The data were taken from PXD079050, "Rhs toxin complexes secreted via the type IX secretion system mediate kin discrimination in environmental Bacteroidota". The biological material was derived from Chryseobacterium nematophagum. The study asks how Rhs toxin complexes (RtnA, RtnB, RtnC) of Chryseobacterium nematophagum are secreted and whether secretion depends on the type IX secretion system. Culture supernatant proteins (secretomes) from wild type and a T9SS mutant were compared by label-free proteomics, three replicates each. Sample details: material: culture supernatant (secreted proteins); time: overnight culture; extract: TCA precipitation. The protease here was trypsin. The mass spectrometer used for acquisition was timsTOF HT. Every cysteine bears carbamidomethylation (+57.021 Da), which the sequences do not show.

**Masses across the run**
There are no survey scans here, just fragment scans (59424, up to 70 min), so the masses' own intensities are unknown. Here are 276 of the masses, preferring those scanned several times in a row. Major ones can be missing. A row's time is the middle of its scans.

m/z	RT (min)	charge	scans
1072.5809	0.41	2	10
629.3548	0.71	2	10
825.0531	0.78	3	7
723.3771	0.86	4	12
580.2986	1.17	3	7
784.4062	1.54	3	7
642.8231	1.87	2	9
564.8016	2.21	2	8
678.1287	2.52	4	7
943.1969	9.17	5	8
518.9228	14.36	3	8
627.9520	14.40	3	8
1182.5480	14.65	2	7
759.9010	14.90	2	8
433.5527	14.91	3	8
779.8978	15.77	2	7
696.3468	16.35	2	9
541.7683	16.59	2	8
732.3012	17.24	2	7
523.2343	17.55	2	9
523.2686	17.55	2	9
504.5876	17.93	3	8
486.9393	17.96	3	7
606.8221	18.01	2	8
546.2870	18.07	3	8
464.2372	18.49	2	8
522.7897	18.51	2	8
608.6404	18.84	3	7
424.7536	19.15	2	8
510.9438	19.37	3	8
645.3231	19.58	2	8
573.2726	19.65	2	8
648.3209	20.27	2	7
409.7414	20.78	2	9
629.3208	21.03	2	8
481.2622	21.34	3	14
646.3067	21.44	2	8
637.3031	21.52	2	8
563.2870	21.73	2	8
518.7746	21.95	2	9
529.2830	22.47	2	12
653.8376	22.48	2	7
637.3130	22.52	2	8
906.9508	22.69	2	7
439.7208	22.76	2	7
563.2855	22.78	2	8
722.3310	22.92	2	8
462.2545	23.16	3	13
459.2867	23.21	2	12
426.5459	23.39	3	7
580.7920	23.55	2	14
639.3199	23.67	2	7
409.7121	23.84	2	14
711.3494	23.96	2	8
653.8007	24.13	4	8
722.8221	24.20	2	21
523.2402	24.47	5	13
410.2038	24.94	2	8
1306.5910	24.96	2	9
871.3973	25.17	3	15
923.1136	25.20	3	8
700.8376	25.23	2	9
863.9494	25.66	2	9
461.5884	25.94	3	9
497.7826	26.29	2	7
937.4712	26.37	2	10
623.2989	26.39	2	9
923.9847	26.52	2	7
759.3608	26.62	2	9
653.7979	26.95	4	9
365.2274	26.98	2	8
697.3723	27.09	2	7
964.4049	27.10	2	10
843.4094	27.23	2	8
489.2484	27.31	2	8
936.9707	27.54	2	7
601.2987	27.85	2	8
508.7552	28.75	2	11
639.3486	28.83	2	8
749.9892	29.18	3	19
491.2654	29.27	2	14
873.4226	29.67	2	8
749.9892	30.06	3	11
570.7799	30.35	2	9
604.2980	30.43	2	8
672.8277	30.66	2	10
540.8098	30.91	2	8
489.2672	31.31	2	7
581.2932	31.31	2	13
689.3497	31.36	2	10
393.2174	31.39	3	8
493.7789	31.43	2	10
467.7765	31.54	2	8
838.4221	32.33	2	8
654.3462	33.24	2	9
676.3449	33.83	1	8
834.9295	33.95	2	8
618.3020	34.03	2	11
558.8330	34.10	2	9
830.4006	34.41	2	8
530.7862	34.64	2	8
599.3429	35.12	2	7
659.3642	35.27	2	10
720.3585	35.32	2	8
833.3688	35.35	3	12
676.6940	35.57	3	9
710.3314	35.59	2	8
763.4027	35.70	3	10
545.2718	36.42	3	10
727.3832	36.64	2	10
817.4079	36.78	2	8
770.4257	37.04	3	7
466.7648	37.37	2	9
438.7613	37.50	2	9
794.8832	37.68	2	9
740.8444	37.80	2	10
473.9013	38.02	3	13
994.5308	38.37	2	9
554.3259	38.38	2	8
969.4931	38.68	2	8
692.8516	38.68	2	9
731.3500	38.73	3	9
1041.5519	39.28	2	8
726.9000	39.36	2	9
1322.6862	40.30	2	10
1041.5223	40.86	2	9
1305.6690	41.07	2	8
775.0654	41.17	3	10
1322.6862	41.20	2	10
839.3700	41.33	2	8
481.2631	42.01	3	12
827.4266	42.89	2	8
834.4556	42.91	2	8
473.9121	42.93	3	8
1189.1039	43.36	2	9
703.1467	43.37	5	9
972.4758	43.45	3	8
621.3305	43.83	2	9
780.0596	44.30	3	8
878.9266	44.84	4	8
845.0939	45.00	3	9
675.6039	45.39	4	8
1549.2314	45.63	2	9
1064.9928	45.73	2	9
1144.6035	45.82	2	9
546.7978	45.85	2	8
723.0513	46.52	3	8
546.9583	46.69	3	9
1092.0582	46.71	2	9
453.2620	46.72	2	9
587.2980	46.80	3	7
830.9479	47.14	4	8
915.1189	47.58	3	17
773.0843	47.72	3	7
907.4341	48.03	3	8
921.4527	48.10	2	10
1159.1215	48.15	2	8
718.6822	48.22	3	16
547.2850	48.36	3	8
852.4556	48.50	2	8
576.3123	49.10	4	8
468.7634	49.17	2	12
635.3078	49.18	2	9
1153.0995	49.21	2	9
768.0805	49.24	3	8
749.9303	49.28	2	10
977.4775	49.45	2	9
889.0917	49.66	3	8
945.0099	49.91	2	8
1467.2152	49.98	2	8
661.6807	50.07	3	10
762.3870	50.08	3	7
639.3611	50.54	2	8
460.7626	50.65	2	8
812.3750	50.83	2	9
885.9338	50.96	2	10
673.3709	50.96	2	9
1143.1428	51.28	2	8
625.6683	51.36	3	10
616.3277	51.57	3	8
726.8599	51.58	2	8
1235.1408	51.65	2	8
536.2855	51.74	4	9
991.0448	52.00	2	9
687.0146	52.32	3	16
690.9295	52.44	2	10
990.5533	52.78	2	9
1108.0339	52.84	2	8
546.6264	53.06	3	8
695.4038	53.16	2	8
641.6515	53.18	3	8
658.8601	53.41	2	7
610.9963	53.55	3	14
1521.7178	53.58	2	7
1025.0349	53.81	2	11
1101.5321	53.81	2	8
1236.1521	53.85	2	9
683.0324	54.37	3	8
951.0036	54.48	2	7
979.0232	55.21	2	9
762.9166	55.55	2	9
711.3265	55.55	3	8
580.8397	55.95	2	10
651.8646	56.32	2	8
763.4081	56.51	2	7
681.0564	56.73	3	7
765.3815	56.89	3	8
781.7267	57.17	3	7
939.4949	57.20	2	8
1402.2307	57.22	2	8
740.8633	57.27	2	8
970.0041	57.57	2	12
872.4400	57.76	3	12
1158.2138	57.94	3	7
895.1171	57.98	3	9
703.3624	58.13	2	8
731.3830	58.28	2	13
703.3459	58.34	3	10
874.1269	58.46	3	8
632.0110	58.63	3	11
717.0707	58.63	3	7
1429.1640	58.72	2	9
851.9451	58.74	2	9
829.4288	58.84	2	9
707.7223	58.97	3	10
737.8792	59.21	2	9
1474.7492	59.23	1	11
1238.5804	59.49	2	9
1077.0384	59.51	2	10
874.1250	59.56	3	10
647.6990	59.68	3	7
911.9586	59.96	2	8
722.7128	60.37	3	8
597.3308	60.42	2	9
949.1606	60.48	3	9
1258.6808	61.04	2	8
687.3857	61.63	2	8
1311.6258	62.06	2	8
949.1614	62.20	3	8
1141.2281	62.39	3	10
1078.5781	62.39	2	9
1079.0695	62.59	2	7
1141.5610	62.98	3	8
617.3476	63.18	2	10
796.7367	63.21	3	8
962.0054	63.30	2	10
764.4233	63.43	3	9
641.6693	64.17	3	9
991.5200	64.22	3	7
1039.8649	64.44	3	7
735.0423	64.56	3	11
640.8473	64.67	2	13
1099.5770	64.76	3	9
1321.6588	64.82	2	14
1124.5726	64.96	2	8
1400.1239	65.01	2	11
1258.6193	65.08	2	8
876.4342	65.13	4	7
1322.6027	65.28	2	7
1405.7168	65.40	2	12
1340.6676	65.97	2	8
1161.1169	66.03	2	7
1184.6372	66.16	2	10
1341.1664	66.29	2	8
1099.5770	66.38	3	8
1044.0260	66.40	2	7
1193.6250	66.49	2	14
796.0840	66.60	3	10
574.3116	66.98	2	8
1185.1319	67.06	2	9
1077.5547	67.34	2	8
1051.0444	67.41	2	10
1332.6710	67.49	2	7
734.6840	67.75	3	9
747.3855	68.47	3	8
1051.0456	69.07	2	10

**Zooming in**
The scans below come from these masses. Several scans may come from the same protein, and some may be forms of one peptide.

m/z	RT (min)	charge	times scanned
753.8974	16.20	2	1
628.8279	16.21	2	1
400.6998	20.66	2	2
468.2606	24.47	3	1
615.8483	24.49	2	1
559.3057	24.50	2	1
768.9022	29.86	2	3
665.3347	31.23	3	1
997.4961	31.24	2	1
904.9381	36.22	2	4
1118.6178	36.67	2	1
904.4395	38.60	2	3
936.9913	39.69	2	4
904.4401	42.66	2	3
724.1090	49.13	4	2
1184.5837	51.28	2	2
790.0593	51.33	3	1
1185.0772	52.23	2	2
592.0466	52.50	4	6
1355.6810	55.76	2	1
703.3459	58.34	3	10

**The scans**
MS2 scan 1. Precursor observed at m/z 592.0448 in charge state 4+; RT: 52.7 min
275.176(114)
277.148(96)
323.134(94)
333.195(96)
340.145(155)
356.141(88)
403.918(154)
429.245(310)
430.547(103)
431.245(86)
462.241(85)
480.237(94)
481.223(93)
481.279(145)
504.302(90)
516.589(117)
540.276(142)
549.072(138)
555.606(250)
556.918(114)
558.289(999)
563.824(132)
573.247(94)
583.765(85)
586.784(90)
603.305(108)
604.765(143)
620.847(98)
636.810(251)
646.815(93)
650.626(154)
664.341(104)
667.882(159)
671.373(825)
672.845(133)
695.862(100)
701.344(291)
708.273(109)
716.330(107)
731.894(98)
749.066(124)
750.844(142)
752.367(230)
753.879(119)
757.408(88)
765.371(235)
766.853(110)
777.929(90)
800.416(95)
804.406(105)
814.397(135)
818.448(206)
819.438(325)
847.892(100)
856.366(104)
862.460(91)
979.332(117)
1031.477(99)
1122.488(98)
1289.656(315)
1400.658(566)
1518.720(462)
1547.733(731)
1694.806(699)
Plausible peptides:
1. EKAGLFDVSHMGQFFIEGPGAK (90%)
Peaks accounted for: 275.176 y3, 356.141 int(SHM), 429.245 y5, 481.279 b5-H2O, 516.589 b14+++, 540.276 y6-H2O, 558.289 y6, 603.305 b16+++, 636.810 b12++, 671.373 y7, 701.344 y13-NH3++, 765.371 b14-H2O++, 800.416 y8-H2O, 818.448 y8, 847.892 b15++, 1400.658 b13, 1547.733 b14, 1694.806 b15

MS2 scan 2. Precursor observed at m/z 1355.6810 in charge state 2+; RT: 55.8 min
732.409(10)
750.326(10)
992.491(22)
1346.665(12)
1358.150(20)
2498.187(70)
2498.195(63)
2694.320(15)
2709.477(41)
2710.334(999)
Plausible peptides:
1. IVPFAGFEMPVQYSGVTEEHFAVR (60%)
Peaks accounted for: 732.409 b7, 992.491 b9, 1346.665 prec-H2O++, 2498.187 y22, 2710.334 prec

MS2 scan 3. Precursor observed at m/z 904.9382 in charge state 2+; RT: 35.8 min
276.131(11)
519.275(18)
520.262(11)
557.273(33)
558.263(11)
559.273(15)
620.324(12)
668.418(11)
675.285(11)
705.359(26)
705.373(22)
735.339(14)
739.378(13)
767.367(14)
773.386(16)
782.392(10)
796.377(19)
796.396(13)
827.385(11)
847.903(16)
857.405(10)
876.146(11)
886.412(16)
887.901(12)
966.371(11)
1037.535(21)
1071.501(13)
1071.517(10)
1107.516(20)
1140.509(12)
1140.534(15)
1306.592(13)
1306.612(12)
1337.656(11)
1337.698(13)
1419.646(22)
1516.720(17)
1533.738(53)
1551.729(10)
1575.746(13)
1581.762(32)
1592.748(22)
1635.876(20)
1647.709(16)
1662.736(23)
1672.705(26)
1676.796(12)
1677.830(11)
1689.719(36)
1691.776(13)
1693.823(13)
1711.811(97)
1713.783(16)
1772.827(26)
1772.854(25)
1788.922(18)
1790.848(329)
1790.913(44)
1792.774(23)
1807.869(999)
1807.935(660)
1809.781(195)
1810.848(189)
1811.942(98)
Plausible peptides:
1. QFINAQCEIWDEKK (90%)
Peaks accounted for: 276.131 b2, 519.275 y4, 557.273 b5-NH3, 705.359 y5, 767.367 y12++, 1107.516 y8, 1306.612 y10, 1516.720 y12-NH3, 1533.738 y12, 1662.736 b13

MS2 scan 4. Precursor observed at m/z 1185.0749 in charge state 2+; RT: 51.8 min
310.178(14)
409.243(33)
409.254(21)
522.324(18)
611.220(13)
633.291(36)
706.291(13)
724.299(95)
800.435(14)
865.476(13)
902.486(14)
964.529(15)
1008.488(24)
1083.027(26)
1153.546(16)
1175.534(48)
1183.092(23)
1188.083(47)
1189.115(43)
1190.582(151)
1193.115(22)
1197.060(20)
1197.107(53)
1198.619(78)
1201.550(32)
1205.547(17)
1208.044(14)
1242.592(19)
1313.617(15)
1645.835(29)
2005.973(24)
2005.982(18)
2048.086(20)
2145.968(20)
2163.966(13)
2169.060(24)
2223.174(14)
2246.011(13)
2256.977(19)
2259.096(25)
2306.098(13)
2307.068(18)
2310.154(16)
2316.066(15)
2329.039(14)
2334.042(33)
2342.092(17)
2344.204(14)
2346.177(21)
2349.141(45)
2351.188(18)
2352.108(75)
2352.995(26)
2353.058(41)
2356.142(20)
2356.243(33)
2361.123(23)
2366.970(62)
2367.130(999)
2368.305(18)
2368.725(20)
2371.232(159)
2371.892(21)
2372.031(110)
Plausible peptides:
1. AQ(deam)YSCLPNENGGIVDDLIVYK (85%)
Peaks accounted for: 310.178 y2, 409.243 y3, 522.324 y4, 611.220 b5, 706.291 b6-H2O, 724.299 b6, 865.476 y7, 964.529 y8, 1645.835 y15, 2005.982 y18, 2169.060 y19

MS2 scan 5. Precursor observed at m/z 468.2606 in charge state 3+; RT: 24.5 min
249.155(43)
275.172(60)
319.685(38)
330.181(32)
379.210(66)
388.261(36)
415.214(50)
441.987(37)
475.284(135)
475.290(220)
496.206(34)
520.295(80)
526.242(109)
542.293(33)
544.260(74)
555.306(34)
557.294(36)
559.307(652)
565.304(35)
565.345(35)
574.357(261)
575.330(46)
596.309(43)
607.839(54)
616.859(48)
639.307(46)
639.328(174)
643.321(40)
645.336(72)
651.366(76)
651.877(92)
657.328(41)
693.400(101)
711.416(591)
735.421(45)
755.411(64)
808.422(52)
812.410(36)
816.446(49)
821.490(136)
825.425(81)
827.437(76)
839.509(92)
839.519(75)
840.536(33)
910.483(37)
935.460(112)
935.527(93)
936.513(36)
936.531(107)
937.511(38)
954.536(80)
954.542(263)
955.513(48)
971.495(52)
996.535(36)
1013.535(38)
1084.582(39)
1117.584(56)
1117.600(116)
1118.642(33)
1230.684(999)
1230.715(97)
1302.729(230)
Plausible peptides:
1. TALYDKHVSLGAK (99%)
Peaks accounted for: 275.172 y3, 388.261 y4, 415.214 b7++, 475.290 y5, 559.307 y10++, 574.357 y6, 651.366 y12++, 693.400 y7-H2O, 711.416 y7, 839.509 y8, 910.483 b8-H2O, 936.531 y9-H2O, 937.511 y9-NH3, 954.536 y9, 1117.600 y10, 1230.684 y11

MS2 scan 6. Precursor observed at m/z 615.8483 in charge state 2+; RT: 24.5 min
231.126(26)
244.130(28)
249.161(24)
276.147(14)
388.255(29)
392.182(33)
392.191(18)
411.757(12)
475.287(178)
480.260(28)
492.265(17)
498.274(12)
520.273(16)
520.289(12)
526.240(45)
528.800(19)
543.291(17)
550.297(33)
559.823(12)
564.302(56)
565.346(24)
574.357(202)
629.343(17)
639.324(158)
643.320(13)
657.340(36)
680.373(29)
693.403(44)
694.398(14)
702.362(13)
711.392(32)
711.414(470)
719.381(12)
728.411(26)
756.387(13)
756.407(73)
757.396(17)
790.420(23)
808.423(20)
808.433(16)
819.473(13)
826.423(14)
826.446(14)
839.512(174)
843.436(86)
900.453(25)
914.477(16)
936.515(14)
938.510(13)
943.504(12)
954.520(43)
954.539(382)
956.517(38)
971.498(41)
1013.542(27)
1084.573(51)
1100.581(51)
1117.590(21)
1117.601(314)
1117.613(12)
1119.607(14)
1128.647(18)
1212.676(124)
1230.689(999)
Compared with scan 5, this peptide measures about 172.08 Da lighter. Recurring here: that scan's y4, y5, y6, y7, y8, y9 and y10.
Plausible peptides:
1. LYDKHVSLGAK (99%)
Peaks accounted for: 244.130 int(DK), 249.161 a2, 388.255 y4, 392.182 b3, 475.287 y5, 480.260 int(DKHV), 498.274 b9-H2O++, 520.273 b4, 550.297 y10-H2O++, 574.357 y6, 629.343 a5, 639.324 b5-H2O, 657.340 b5, 693.403 y7-H2O, 711.414 y7, 728.411 a6, 756.407 b6, 839.512 y8, 843.436 b7, 938.510 b8-H2O, 954.539 y9, 956.517 b8, 1013.542 b9, 1084.573 b10, 1100.581 y10-NH3, 1117.601 y10, 1230.689 prec

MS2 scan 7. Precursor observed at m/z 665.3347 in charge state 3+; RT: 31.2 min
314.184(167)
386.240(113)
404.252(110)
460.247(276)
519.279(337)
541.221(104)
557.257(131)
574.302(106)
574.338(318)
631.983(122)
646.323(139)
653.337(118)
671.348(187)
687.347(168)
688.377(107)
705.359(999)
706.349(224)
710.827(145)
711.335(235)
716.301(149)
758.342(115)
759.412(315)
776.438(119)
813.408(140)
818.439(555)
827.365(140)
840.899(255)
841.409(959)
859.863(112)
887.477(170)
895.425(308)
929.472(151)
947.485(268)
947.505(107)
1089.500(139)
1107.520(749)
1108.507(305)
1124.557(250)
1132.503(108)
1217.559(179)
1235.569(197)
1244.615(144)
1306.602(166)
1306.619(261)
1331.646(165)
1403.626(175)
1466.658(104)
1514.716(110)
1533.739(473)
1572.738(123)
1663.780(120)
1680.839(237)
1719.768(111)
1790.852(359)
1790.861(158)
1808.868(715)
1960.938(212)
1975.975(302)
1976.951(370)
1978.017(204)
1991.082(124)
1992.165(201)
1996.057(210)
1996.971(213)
Relative to scan 3, the neutral mass is about 185.12 Da heavier. Shared peaks include that scan's y4, y5, y8, y10 and y12.
Plausible peptides:
1. GKQFINAQCEIWDEKK (99%)
Peaks accounted for: 314.184 b3, 386.240 y3-H2O, 404.252 y3, 519.279 y4, 574.338 b5, 646.323 y15+++, 671.348 b6-NH3, 687.347 y5-H2O, 688.377 b6, 705.359 y5, 710.827 y11++, 711.335 y11++ 13C, 759.412 b7, 818.439 y6, 840.899 y13++, 887.477 b8, 929.472 y7-H2O, 947.485 y7, 1089.500 y8-H2O, 1107.520 y8, 1217.559 y9-H2O, 1235.569 y9, 1306.602 y10, 1403.626 y11-NH3, 1533.739 y12, 1572.738 b13-H2O, 1663.780 y13-NH3, 1719.768 b14, 1790.852 y14-H2O, 1808.868 y14

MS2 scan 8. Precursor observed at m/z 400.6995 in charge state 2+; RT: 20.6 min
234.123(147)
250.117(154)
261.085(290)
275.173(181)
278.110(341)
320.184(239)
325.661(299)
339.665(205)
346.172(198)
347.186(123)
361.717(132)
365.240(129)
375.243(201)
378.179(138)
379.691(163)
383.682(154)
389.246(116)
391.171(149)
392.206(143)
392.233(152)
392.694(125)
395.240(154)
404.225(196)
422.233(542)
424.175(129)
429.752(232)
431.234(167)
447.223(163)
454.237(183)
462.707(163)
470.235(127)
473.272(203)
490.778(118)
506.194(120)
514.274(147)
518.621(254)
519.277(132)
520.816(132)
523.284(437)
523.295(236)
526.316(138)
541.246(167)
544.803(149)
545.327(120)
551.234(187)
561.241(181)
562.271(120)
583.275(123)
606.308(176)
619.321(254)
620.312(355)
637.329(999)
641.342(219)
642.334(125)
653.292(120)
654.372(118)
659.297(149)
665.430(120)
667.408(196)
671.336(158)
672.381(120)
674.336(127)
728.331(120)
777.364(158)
Plausible peptides:
1. YNTFGAK (99%)
Peaks accounted for: 250.117 a2, 261.085 b2-NH3, 275.173 y3, 278.110 b2, 404.225 y4-H2O, 422.233 y4, 523.284 y5, 619.321 y6-H2O, 620.312 y6-NH3, 637.329 y6

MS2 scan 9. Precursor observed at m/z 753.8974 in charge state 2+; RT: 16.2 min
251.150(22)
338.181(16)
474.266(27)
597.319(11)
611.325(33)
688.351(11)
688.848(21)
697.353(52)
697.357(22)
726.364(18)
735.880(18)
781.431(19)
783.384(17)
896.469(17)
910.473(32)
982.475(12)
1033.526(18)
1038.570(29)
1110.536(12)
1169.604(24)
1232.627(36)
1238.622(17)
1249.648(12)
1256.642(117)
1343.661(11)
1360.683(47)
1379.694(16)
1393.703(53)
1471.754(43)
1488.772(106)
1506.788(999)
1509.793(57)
Plausible peptides:
1. LHSMKEGIHAQQK (99%)
Peaks accounted for: 251.150 b2, 338.181 b3, 474.266 y4, 597.319 b5, 611.325 y5, 688.351 y12-H2O++, 688.848 y12-NH3++, 697.353 y12++, 726.364 b6, 781.431 y7, 783.384 b7, 896.469 b8, 910.473 y8, 1033.526 b9, 1038.570 y9, 1169.604 y10, 1232.627 b11, 1238.622 y11-H2O, 1256.642 y11, 1343.661 b12-NH3, 1360.683 b12, 1393.703 y12, 1506.788 prec

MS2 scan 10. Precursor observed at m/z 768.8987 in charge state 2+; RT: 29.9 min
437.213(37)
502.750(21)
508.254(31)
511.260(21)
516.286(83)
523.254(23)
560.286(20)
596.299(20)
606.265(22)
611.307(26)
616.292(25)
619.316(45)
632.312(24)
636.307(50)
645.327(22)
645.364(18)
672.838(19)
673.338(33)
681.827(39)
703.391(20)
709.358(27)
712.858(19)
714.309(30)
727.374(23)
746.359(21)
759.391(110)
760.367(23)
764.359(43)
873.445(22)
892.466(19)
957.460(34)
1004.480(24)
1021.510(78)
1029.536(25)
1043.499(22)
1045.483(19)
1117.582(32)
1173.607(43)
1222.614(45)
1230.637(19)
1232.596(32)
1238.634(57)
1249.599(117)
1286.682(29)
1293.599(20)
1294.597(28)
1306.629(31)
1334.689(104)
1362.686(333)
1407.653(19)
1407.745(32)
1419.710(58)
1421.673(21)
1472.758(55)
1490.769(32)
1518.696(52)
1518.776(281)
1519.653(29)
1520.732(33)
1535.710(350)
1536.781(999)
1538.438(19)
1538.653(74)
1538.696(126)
Plausible peptides:
1. EGIHAQQKEPMIGV (99%)
Peaks accounted for: 437.213 b4, 502.750 b9-NH3++, 508.254 b5, 511.260 b9++, 516.286 y5, 616.292 b11-H2O++, 619.316 y11++, 636.307 b6, 645.327 y6, 672.838 b12-H2O++, 673.338 b12-NH3++, 746.359 b7-H2O, 764.359 b7, 892.466 b8, 1004.480 b9-NH3, 1021.510 b9, 1029.536 y9, 1249.599 b11, 1334.689 a12, 1362.686 b12, 1407.745 y13, 1419.710 b13, 1536.781 prec

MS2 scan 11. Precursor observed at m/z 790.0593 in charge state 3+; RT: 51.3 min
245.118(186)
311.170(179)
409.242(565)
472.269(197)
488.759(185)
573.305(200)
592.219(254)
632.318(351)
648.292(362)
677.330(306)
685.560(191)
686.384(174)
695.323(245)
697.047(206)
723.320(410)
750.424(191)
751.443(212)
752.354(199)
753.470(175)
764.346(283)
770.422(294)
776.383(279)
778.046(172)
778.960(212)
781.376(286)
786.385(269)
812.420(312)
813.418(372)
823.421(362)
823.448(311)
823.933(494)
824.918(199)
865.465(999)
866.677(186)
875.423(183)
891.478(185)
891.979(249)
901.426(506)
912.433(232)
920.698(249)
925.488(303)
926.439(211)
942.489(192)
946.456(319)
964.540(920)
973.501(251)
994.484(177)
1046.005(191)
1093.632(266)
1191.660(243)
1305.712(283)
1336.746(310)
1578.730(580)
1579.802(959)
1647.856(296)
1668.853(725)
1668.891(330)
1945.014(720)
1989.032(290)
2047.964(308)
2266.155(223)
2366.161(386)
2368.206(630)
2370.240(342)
Against scan 4, this peptide measures about 0.98 Da lighter. Recurring here: scan 4's y3, y7 and y8. Shifted by that mass: scan 4's b6 to 723.320.
Plausible peptides:
1. AQYSCLPNENGGIVDDLIVYK (90%)
Peaks accounted for: 409.242 y3, 592.219 b5-H2O, 723.320 b6, 823.421 y15++, 865.465 y7, 964.540 y8, 994.484 y18-H2O++, 1191.660 y11, 1305.712 y12

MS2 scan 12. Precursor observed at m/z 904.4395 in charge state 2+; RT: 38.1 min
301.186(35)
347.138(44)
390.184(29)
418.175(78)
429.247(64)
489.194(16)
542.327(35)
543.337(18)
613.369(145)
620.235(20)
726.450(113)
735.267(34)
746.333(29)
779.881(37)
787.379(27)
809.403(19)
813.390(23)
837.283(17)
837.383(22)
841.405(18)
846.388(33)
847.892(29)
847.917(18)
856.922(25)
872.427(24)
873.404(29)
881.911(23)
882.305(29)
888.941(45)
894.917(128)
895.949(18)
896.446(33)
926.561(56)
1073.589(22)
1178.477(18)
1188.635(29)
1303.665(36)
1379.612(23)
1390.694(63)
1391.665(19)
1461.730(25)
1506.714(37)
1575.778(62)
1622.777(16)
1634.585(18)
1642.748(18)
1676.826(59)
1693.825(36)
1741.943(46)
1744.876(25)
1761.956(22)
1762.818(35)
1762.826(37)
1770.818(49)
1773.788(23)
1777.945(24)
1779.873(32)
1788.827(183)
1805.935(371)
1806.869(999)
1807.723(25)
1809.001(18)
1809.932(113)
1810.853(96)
Plausible peptides:
1. MTNASDDM(ox)SLLAIQGPK (99%)
Peaks accounted for: 301.186 y3, 347.138 b3, 390.184 a4, 418.175 b4, 429.247 y4, 542.327 y5, 613.369 y6, 620.235 b6, 726.450 y7, 735.267 b7, 779.881 y15-NH3++, 882.305 b8, 926.561 y9, 1073.589 y10, 1178.477 b11-NH3, 1188.635 y11, 1303.665 y12, 1379.612 b13, 1390.694 y13, 1461.730 y14, 1575.778 y15, 1676.826 y16

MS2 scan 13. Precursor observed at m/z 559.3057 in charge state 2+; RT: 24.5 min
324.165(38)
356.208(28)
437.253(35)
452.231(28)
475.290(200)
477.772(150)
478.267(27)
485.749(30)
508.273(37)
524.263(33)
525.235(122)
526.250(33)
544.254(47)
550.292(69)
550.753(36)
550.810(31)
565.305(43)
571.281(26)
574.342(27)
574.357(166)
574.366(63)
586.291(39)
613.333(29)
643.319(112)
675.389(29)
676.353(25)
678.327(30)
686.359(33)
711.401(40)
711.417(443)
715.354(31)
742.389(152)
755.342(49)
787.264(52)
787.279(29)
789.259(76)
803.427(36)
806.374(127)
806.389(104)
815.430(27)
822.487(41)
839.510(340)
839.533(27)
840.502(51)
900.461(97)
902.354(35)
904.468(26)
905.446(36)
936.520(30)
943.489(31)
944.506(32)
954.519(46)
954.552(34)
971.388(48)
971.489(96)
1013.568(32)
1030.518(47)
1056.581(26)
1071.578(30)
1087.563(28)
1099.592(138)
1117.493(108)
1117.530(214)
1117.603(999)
Compared with scan 6, this peptide measures about 113.09 Da lighter. Shared peaks include scan 6's y5, y6, y7, y8 and y9. Shifted by that mass: scan 6's b5 to 544.254 (b4 here), b6 to 643.319 (b5 here), b9 to 900.461 (b8 here), b10 to 971.489 (b9 here).
Plausible peptides:
1. YDKHVSLGAK (99%)
Peaks accounted for: 324.165 int(HVS), 356.208 y7++, 437.253 int(HVSL), 475.290 y5, 477.772 y9++, 526.250 b4-H2O, 544.254 b4, 550.292 prec-H2O++, 574.357 y6, 643.319 b5, 711.417 y7, 822.487 y8-NH3, 839.510 y8, 900.461 b8, 936.520 y9-H2O, 954.552 y9, 971.489 b9, 1117.603 prec

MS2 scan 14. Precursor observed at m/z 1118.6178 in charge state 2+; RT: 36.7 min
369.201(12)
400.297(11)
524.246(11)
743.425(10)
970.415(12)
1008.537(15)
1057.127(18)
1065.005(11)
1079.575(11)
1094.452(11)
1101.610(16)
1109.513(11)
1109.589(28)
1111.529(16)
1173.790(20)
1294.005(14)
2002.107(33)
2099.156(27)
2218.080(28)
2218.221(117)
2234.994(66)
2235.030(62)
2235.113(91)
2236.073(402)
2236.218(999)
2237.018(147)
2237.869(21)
Plausible peptides:
1. HPIKHQGLPQ(deam)EVLNENLLR (15%)
2. HPIKHQ(deam)GLPQEVLNENLLR (15%)
3. HPIKHQGLPQEVLNEN(deam)LLR (10%)
4. QILM(ox)RINEITKEVNDIYK (5%)
Peaks accounted for, assuming the first: 1109.589 prec-H2O++, 2002.107 y17, 2099.156 y18, 2236.218 prec

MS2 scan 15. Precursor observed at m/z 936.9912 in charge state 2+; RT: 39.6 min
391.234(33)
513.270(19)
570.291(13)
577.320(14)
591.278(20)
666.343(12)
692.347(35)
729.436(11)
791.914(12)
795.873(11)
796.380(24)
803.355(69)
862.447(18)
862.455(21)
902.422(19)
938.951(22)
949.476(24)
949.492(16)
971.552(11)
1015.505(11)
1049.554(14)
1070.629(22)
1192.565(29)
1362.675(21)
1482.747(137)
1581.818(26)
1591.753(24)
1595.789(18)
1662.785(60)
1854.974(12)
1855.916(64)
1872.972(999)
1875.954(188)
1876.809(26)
Plausible peptides:
1. YKVPQLEIVPN(deam)SAEER (90%)
Peaks accounted for: 391.234 b3, 591.278 y5, 729.436 b6, 803.355 y7, 902.422 y8, 971.552 b8, 1015.505 y9, 1070.629 b9, 1482.747 y13, 1581.818 y14, 1872.972 prec

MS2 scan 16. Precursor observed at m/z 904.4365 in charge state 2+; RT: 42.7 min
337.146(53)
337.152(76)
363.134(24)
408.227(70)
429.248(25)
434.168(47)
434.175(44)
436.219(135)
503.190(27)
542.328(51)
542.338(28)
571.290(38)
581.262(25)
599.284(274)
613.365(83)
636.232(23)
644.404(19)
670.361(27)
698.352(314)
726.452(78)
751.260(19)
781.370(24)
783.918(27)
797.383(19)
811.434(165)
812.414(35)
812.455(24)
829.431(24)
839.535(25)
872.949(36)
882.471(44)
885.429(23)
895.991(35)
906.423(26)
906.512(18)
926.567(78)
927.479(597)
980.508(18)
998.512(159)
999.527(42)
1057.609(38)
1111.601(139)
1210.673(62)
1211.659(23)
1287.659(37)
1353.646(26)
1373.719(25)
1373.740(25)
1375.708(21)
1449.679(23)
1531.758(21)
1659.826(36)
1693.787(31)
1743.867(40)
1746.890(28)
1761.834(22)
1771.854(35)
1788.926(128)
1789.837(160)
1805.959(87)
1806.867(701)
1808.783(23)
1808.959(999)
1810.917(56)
Same precursor as scan 12, but 5 min later. A modification may sit on another residue here, which would move the fragments between the two sites. The peaks in common include that scan's y4, y5, y6, y7 and y9.
Plausible peptides:
1. M(ox)TNASDDMSLLAIQGPK (90%)
Peaks accounted for: 363.134 b3, 429.248 y4, 434.168 b4, 503.190 b5-H2O, 542.328 y5, 613.365 y6, 636.232 b6, 726.452 y7, 751.260 b7, 839.535 y8, 926.567 y9, 1057.609 y10, 1287.659 y12

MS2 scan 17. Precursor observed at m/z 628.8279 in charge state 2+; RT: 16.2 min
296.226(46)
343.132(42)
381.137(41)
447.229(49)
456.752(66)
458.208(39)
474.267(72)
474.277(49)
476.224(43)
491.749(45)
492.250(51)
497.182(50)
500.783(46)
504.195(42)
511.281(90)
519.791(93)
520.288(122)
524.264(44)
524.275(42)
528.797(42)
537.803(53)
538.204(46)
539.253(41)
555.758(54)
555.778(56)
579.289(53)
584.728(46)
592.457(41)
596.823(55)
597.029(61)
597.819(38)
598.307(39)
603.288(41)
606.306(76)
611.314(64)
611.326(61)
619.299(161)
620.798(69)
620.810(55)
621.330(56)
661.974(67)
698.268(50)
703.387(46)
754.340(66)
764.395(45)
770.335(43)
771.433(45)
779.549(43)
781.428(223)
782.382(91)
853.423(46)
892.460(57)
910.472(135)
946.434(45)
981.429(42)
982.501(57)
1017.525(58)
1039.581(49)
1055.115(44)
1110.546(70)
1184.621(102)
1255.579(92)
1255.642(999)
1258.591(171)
Relative to scan 9, this peptide measures about 250.14 Da lighter. Recurring here: scan 9's y4, y5, y7 and y8. Moved by the same mass: that scan's b6 to 476.224 (b4 here), b11 to 982.501 (b9 here), b12 to 1110.546 (b10 here).
Plausible peptides:
1. SMKEGIHAQQK (99%)
Peaks accounted for: 447.229 y8-NH3++, 458.208 b4-H2O, 474.267 y4, 476.224 b4, 491.749 b9++, 492.250 b9++ 13C, 511.281 y9-NH3++, 519.791 y9++, 555.778 b10++, 611.326 y5, 764.395 y7-NH3, 781.428 y7, 892.460 y8-H2O, 910.472 y8, 982.501 b9, 1110.546 b10

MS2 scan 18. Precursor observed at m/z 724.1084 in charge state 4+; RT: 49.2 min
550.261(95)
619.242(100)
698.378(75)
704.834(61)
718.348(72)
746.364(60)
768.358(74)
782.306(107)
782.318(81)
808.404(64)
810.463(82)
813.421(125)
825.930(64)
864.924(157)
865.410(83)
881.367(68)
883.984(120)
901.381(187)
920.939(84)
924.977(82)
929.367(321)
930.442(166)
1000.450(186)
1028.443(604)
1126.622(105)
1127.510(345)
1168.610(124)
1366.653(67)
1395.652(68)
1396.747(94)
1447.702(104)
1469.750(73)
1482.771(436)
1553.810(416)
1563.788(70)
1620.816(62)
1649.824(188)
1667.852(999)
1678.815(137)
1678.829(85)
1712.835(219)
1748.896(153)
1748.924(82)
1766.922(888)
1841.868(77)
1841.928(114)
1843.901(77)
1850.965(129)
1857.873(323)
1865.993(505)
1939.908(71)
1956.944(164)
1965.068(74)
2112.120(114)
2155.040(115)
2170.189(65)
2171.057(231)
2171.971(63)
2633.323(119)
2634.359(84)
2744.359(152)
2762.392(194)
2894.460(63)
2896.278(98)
Plausible peptides:
1. MEDDKYFVVVNASNIDKDWNHILK (99%)
Peaks accounted for: 619.242 b5, 698.378 y11++, 782.306 b6, 810.463 y6, 825.930 y14-NH3++, 901.381 a7, 920.939 b16++, 924.977 y16-NH3++, 929.367 b7, 1000.450 a8, 1028.443 b8, 1127.510 b9, 1168.610 y9, 1482.771 y12, 1553.810 y13, 1649.824 y14-H2O, 1667.852 y14, 1748.896 y15-H2O, 1766.922 y15, 1865.993 y16, 1965.068 y17, 2112.120 y18, 2633.323 y22, 2744.359 y23-H2O, 2762.392 y23

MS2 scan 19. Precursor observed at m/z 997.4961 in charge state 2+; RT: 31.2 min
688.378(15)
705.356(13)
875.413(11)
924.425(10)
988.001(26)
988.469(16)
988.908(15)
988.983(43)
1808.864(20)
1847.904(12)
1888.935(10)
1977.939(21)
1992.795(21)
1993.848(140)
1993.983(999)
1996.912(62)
Same neutral mass as scan 7, in a different charge state and at about the same time. Recurring here: scan 7's b6, y5 and y14.
Plausible peptides:
1. GKQFINAQCEIWDEKK (90%)
Peaks accounted for: 688.378 b6, 705.356 y5, 988.983 prec-NH3++, 1808.864 y14, 1993.983 prec

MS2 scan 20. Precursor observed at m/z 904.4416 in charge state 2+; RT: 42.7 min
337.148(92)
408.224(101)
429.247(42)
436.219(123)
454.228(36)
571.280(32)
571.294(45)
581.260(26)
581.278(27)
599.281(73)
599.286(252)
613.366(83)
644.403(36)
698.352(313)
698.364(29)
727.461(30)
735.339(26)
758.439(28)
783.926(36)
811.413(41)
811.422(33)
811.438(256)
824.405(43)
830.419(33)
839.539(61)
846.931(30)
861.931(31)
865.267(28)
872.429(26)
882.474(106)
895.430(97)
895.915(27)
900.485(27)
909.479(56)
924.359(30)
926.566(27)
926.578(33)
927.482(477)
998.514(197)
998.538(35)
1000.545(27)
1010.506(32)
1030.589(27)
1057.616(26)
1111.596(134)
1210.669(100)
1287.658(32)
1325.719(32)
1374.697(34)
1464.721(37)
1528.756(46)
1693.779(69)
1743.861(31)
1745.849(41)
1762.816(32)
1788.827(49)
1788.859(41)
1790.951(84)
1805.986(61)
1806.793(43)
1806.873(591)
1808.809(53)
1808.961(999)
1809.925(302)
The same precursor as scan 12, but 5 min later. A modification may sit on another residue here, which would move the fragments between the two sites. Shared peaks include that scan's y4, y6 and y9.
Plausible peptides:
1. M(ox)TNASDDMSLLAIQGPK (90%)
Peaks accounted for: 429.247 y4, 613.366 y6, 839.539 y8, 865.267 b8-NH3, 872.429 prec-CH4SO++, 895.430 prec-H2O++, 895.915 prec-NH3++, 926.566 y9, 1057.616 y10, 1287.658 y12, 1374.697 y13

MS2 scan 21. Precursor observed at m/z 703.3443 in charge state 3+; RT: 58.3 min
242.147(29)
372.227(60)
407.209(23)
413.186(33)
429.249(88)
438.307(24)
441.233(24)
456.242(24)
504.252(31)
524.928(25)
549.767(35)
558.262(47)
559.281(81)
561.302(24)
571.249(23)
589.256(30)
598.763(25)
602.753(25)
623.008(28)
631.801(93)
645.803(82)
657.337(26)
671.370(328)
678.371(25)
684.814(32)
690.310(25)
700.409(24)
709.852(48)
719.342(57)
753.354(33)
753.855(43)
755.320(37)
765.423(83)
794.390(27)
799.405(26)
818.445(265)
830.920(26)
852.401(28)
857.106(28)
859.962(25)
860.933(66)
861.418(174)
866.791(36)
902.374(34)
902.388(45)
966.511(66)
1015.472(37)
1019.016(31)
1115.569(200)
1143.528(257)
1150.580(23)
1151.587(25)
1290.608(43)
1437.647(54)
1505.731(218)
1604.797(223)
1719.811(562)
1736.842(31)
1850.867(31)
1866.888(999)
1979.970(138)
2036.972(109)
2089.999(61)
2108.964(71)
Relative to scan 1, this peptide measures about 257.14 Da lighter. The peaks in common include that scan's y5, y7 and y8. Shifted by that mass: scan 1's b13 to 1143.528 (b11 here), b14 to 1290.608 (b12 here), b15 to 1437.647 (b13 here).
Plausible peptides:
1. AGLFDVSHMGQFFIEGPGAK (99%)
Peaks accounted for: 242.147 b3, 372.227 y4, 429.249 y5, 504.252 b5, 645.803 b12++, 671.370 y7, 709.852 y13++, 719.342 b13++, 753.354 y14++, 753.855 y14++ 13C, 794.390 y15-NH3++, 818.445 y8, 1015.472 b10, 1019.016 y19++, 1143.528 b11, 1150.580 y11, 1151.587 y11 13C, 1290.608 b12, 1437.647 b13, 1505.731 y14, 1604.797 y15, 1719.811 y16, 1736.842 b16, 1866.888 y17, 1979.970 y18, 2036.972 y19

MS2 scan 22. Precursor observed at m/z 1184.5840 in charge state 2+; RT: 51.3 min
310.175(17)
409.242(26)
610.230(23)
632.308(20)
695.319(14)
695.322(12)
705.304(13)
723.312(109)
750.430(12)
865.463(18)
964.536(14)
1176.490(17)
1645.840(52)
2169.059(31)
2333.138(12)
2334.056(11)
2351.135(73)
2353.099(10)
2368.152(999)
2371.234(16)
Same neutral mass as scan 11, at another charge and at about the same time. Shared peaks include scan 11's b6, y3, y7 and y8.
Plausible peptides:
1. AQYSCLPNENGGIVDDLIVYK (90%)
Peaks accounted for: 310.175 y2, 409.242 y3, 610.230 b5, 695.319 a6, 705.304 b6-H2O, 723.312 b6, 750.430 y6, 865.463 y7, 964.536 y8, 1645.840 y15, 2169.059 y19, 2368.152 prec

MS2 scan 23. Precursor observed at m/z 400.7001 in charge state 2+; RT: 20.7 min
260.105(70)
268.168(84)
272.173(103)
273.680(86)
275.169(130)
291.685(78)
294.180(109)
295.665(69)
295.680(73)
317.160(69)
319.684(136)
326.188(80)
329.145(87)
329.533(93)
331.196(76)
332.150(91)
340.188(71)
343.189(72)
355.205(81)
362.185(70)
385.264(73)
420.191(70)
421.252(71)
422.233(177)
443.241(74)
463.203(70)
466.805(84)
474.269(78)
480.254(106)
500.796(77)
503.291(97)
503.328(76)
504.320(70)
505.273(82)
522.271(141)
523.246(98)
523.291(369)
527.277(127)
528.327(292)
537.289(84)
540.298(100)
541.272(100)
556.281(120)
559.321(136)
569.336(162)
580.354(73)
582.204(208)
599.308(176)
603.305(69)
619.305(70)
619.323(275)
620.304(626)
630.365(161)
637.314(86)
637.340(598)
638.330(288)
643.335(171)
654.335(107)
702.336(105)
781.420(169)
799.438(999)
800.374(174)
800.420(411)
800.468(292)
Same precursor as scan 8 and at about the same time. Shared peaks include that scan's y3, y4, y5 and y6.
Plausible peptides:
1. YNTFGAK (95%)
Peaks accounted for: 260.105 b2-H2O, 275.169 y3, 420.191 int(NTFG), 422.233 y4, 505.273 y5-H2O, 523.291 y5, 619.323 y6-H2O, 620.304 y6-NH3, 637.340 y6

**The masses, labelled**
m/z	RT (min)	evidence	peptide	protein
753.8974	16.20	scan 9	LHSMKEGIHAQQK	CSN1S1 of Bos taurus, a contaminant
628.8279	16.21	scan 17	SMKEGIHAQQK	CSN1S1 of Bos taurus, a contaminant
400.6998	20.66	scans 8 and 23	YNTFGAK	gcvT
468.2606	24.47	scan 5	TALYDKHVSLGAK	gcvT
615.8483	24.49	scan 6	LYDKHVSLGAK	gcvT
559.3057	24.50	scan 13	YDKHVSLGAK	gcvT
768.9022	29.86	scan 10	EGIHAQQKEPMIGV	CSN1S1 of Bos taurus, a contaminant
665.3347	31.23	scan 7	GKQFINAQCEIWDEKK	PaaI family thioesterase (A0A3M7LH84)
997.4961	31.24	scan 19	GKQFINAQCEIWDEKK	PaaI family thioesterase (A0A3M7LH84)
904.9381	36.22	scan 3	QFINAQCEIWDEKK	PaaI family thioesterase (A0A3M7LH84)
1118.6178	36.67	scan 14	HPIKHQGLPQ(deam)EVLNENLLR (only a guess)	CSN1S1 of Bos taurus, a contaminant, if the peptide is right
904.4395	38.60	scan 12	MTNASDDM(ox)SLLAIQGPK	gcvT
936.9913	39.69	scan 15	YKVPQLEIVPN(deam)SAEER	CSN1S1 of Bos taurus, a contaminant
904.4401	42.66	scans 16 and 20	M(ox)TNASDDMSLLAIQGPK	gcvT
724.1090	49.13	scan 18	MEDDKYFVVVNASNIDKDWNHILK	gcvT
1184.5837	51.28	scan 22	AQYSCLPNENGGIVDDLIVYK	gcvT
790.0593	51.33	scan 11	AQYSCLPNENGGIVDDLIVYK	gcvT
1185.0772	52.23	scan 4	AQ(deam)YSCLPNENGGIVDDLIVYK	gcvT
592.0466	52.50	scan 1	EKAGLFDVSHMGQFFIEGPGAK	gcvT
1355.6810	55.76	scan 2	IVPFAGFEMPVQYSGVTEEHFAVR (uncertain)	gcvT, if the peptide is right
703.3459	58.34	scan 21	AGLFDVSHMGQFFIEGPGAK	gcvT

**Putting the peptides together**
- Scans 1, 4, 5, 6, 8, 11, 12, 13, 16, 18, 20, 21, 22 and 23: 9 peptides of Aminomethyltransferase (gcvT, A0A3M7LE30). These scans cover residues 4-16, 41-62 and 81-149 of its 358 residues. Scan 2 may belong here too.
- Scans 3, 7 and 19: 2 peptides of PaaI family thioesterase (D1632_03010, A0A3M7LH84). These scans cover residues 110-125 of its 141 residues.
- Scans 9, 10, 15 and 17: 4 peptides of Alpha-S1-casein (CSN1S1, P02662, Bos taurus), a common contaminant. These scans cover residues 119-153 of its 214 residues. Scan 14 may belong here too.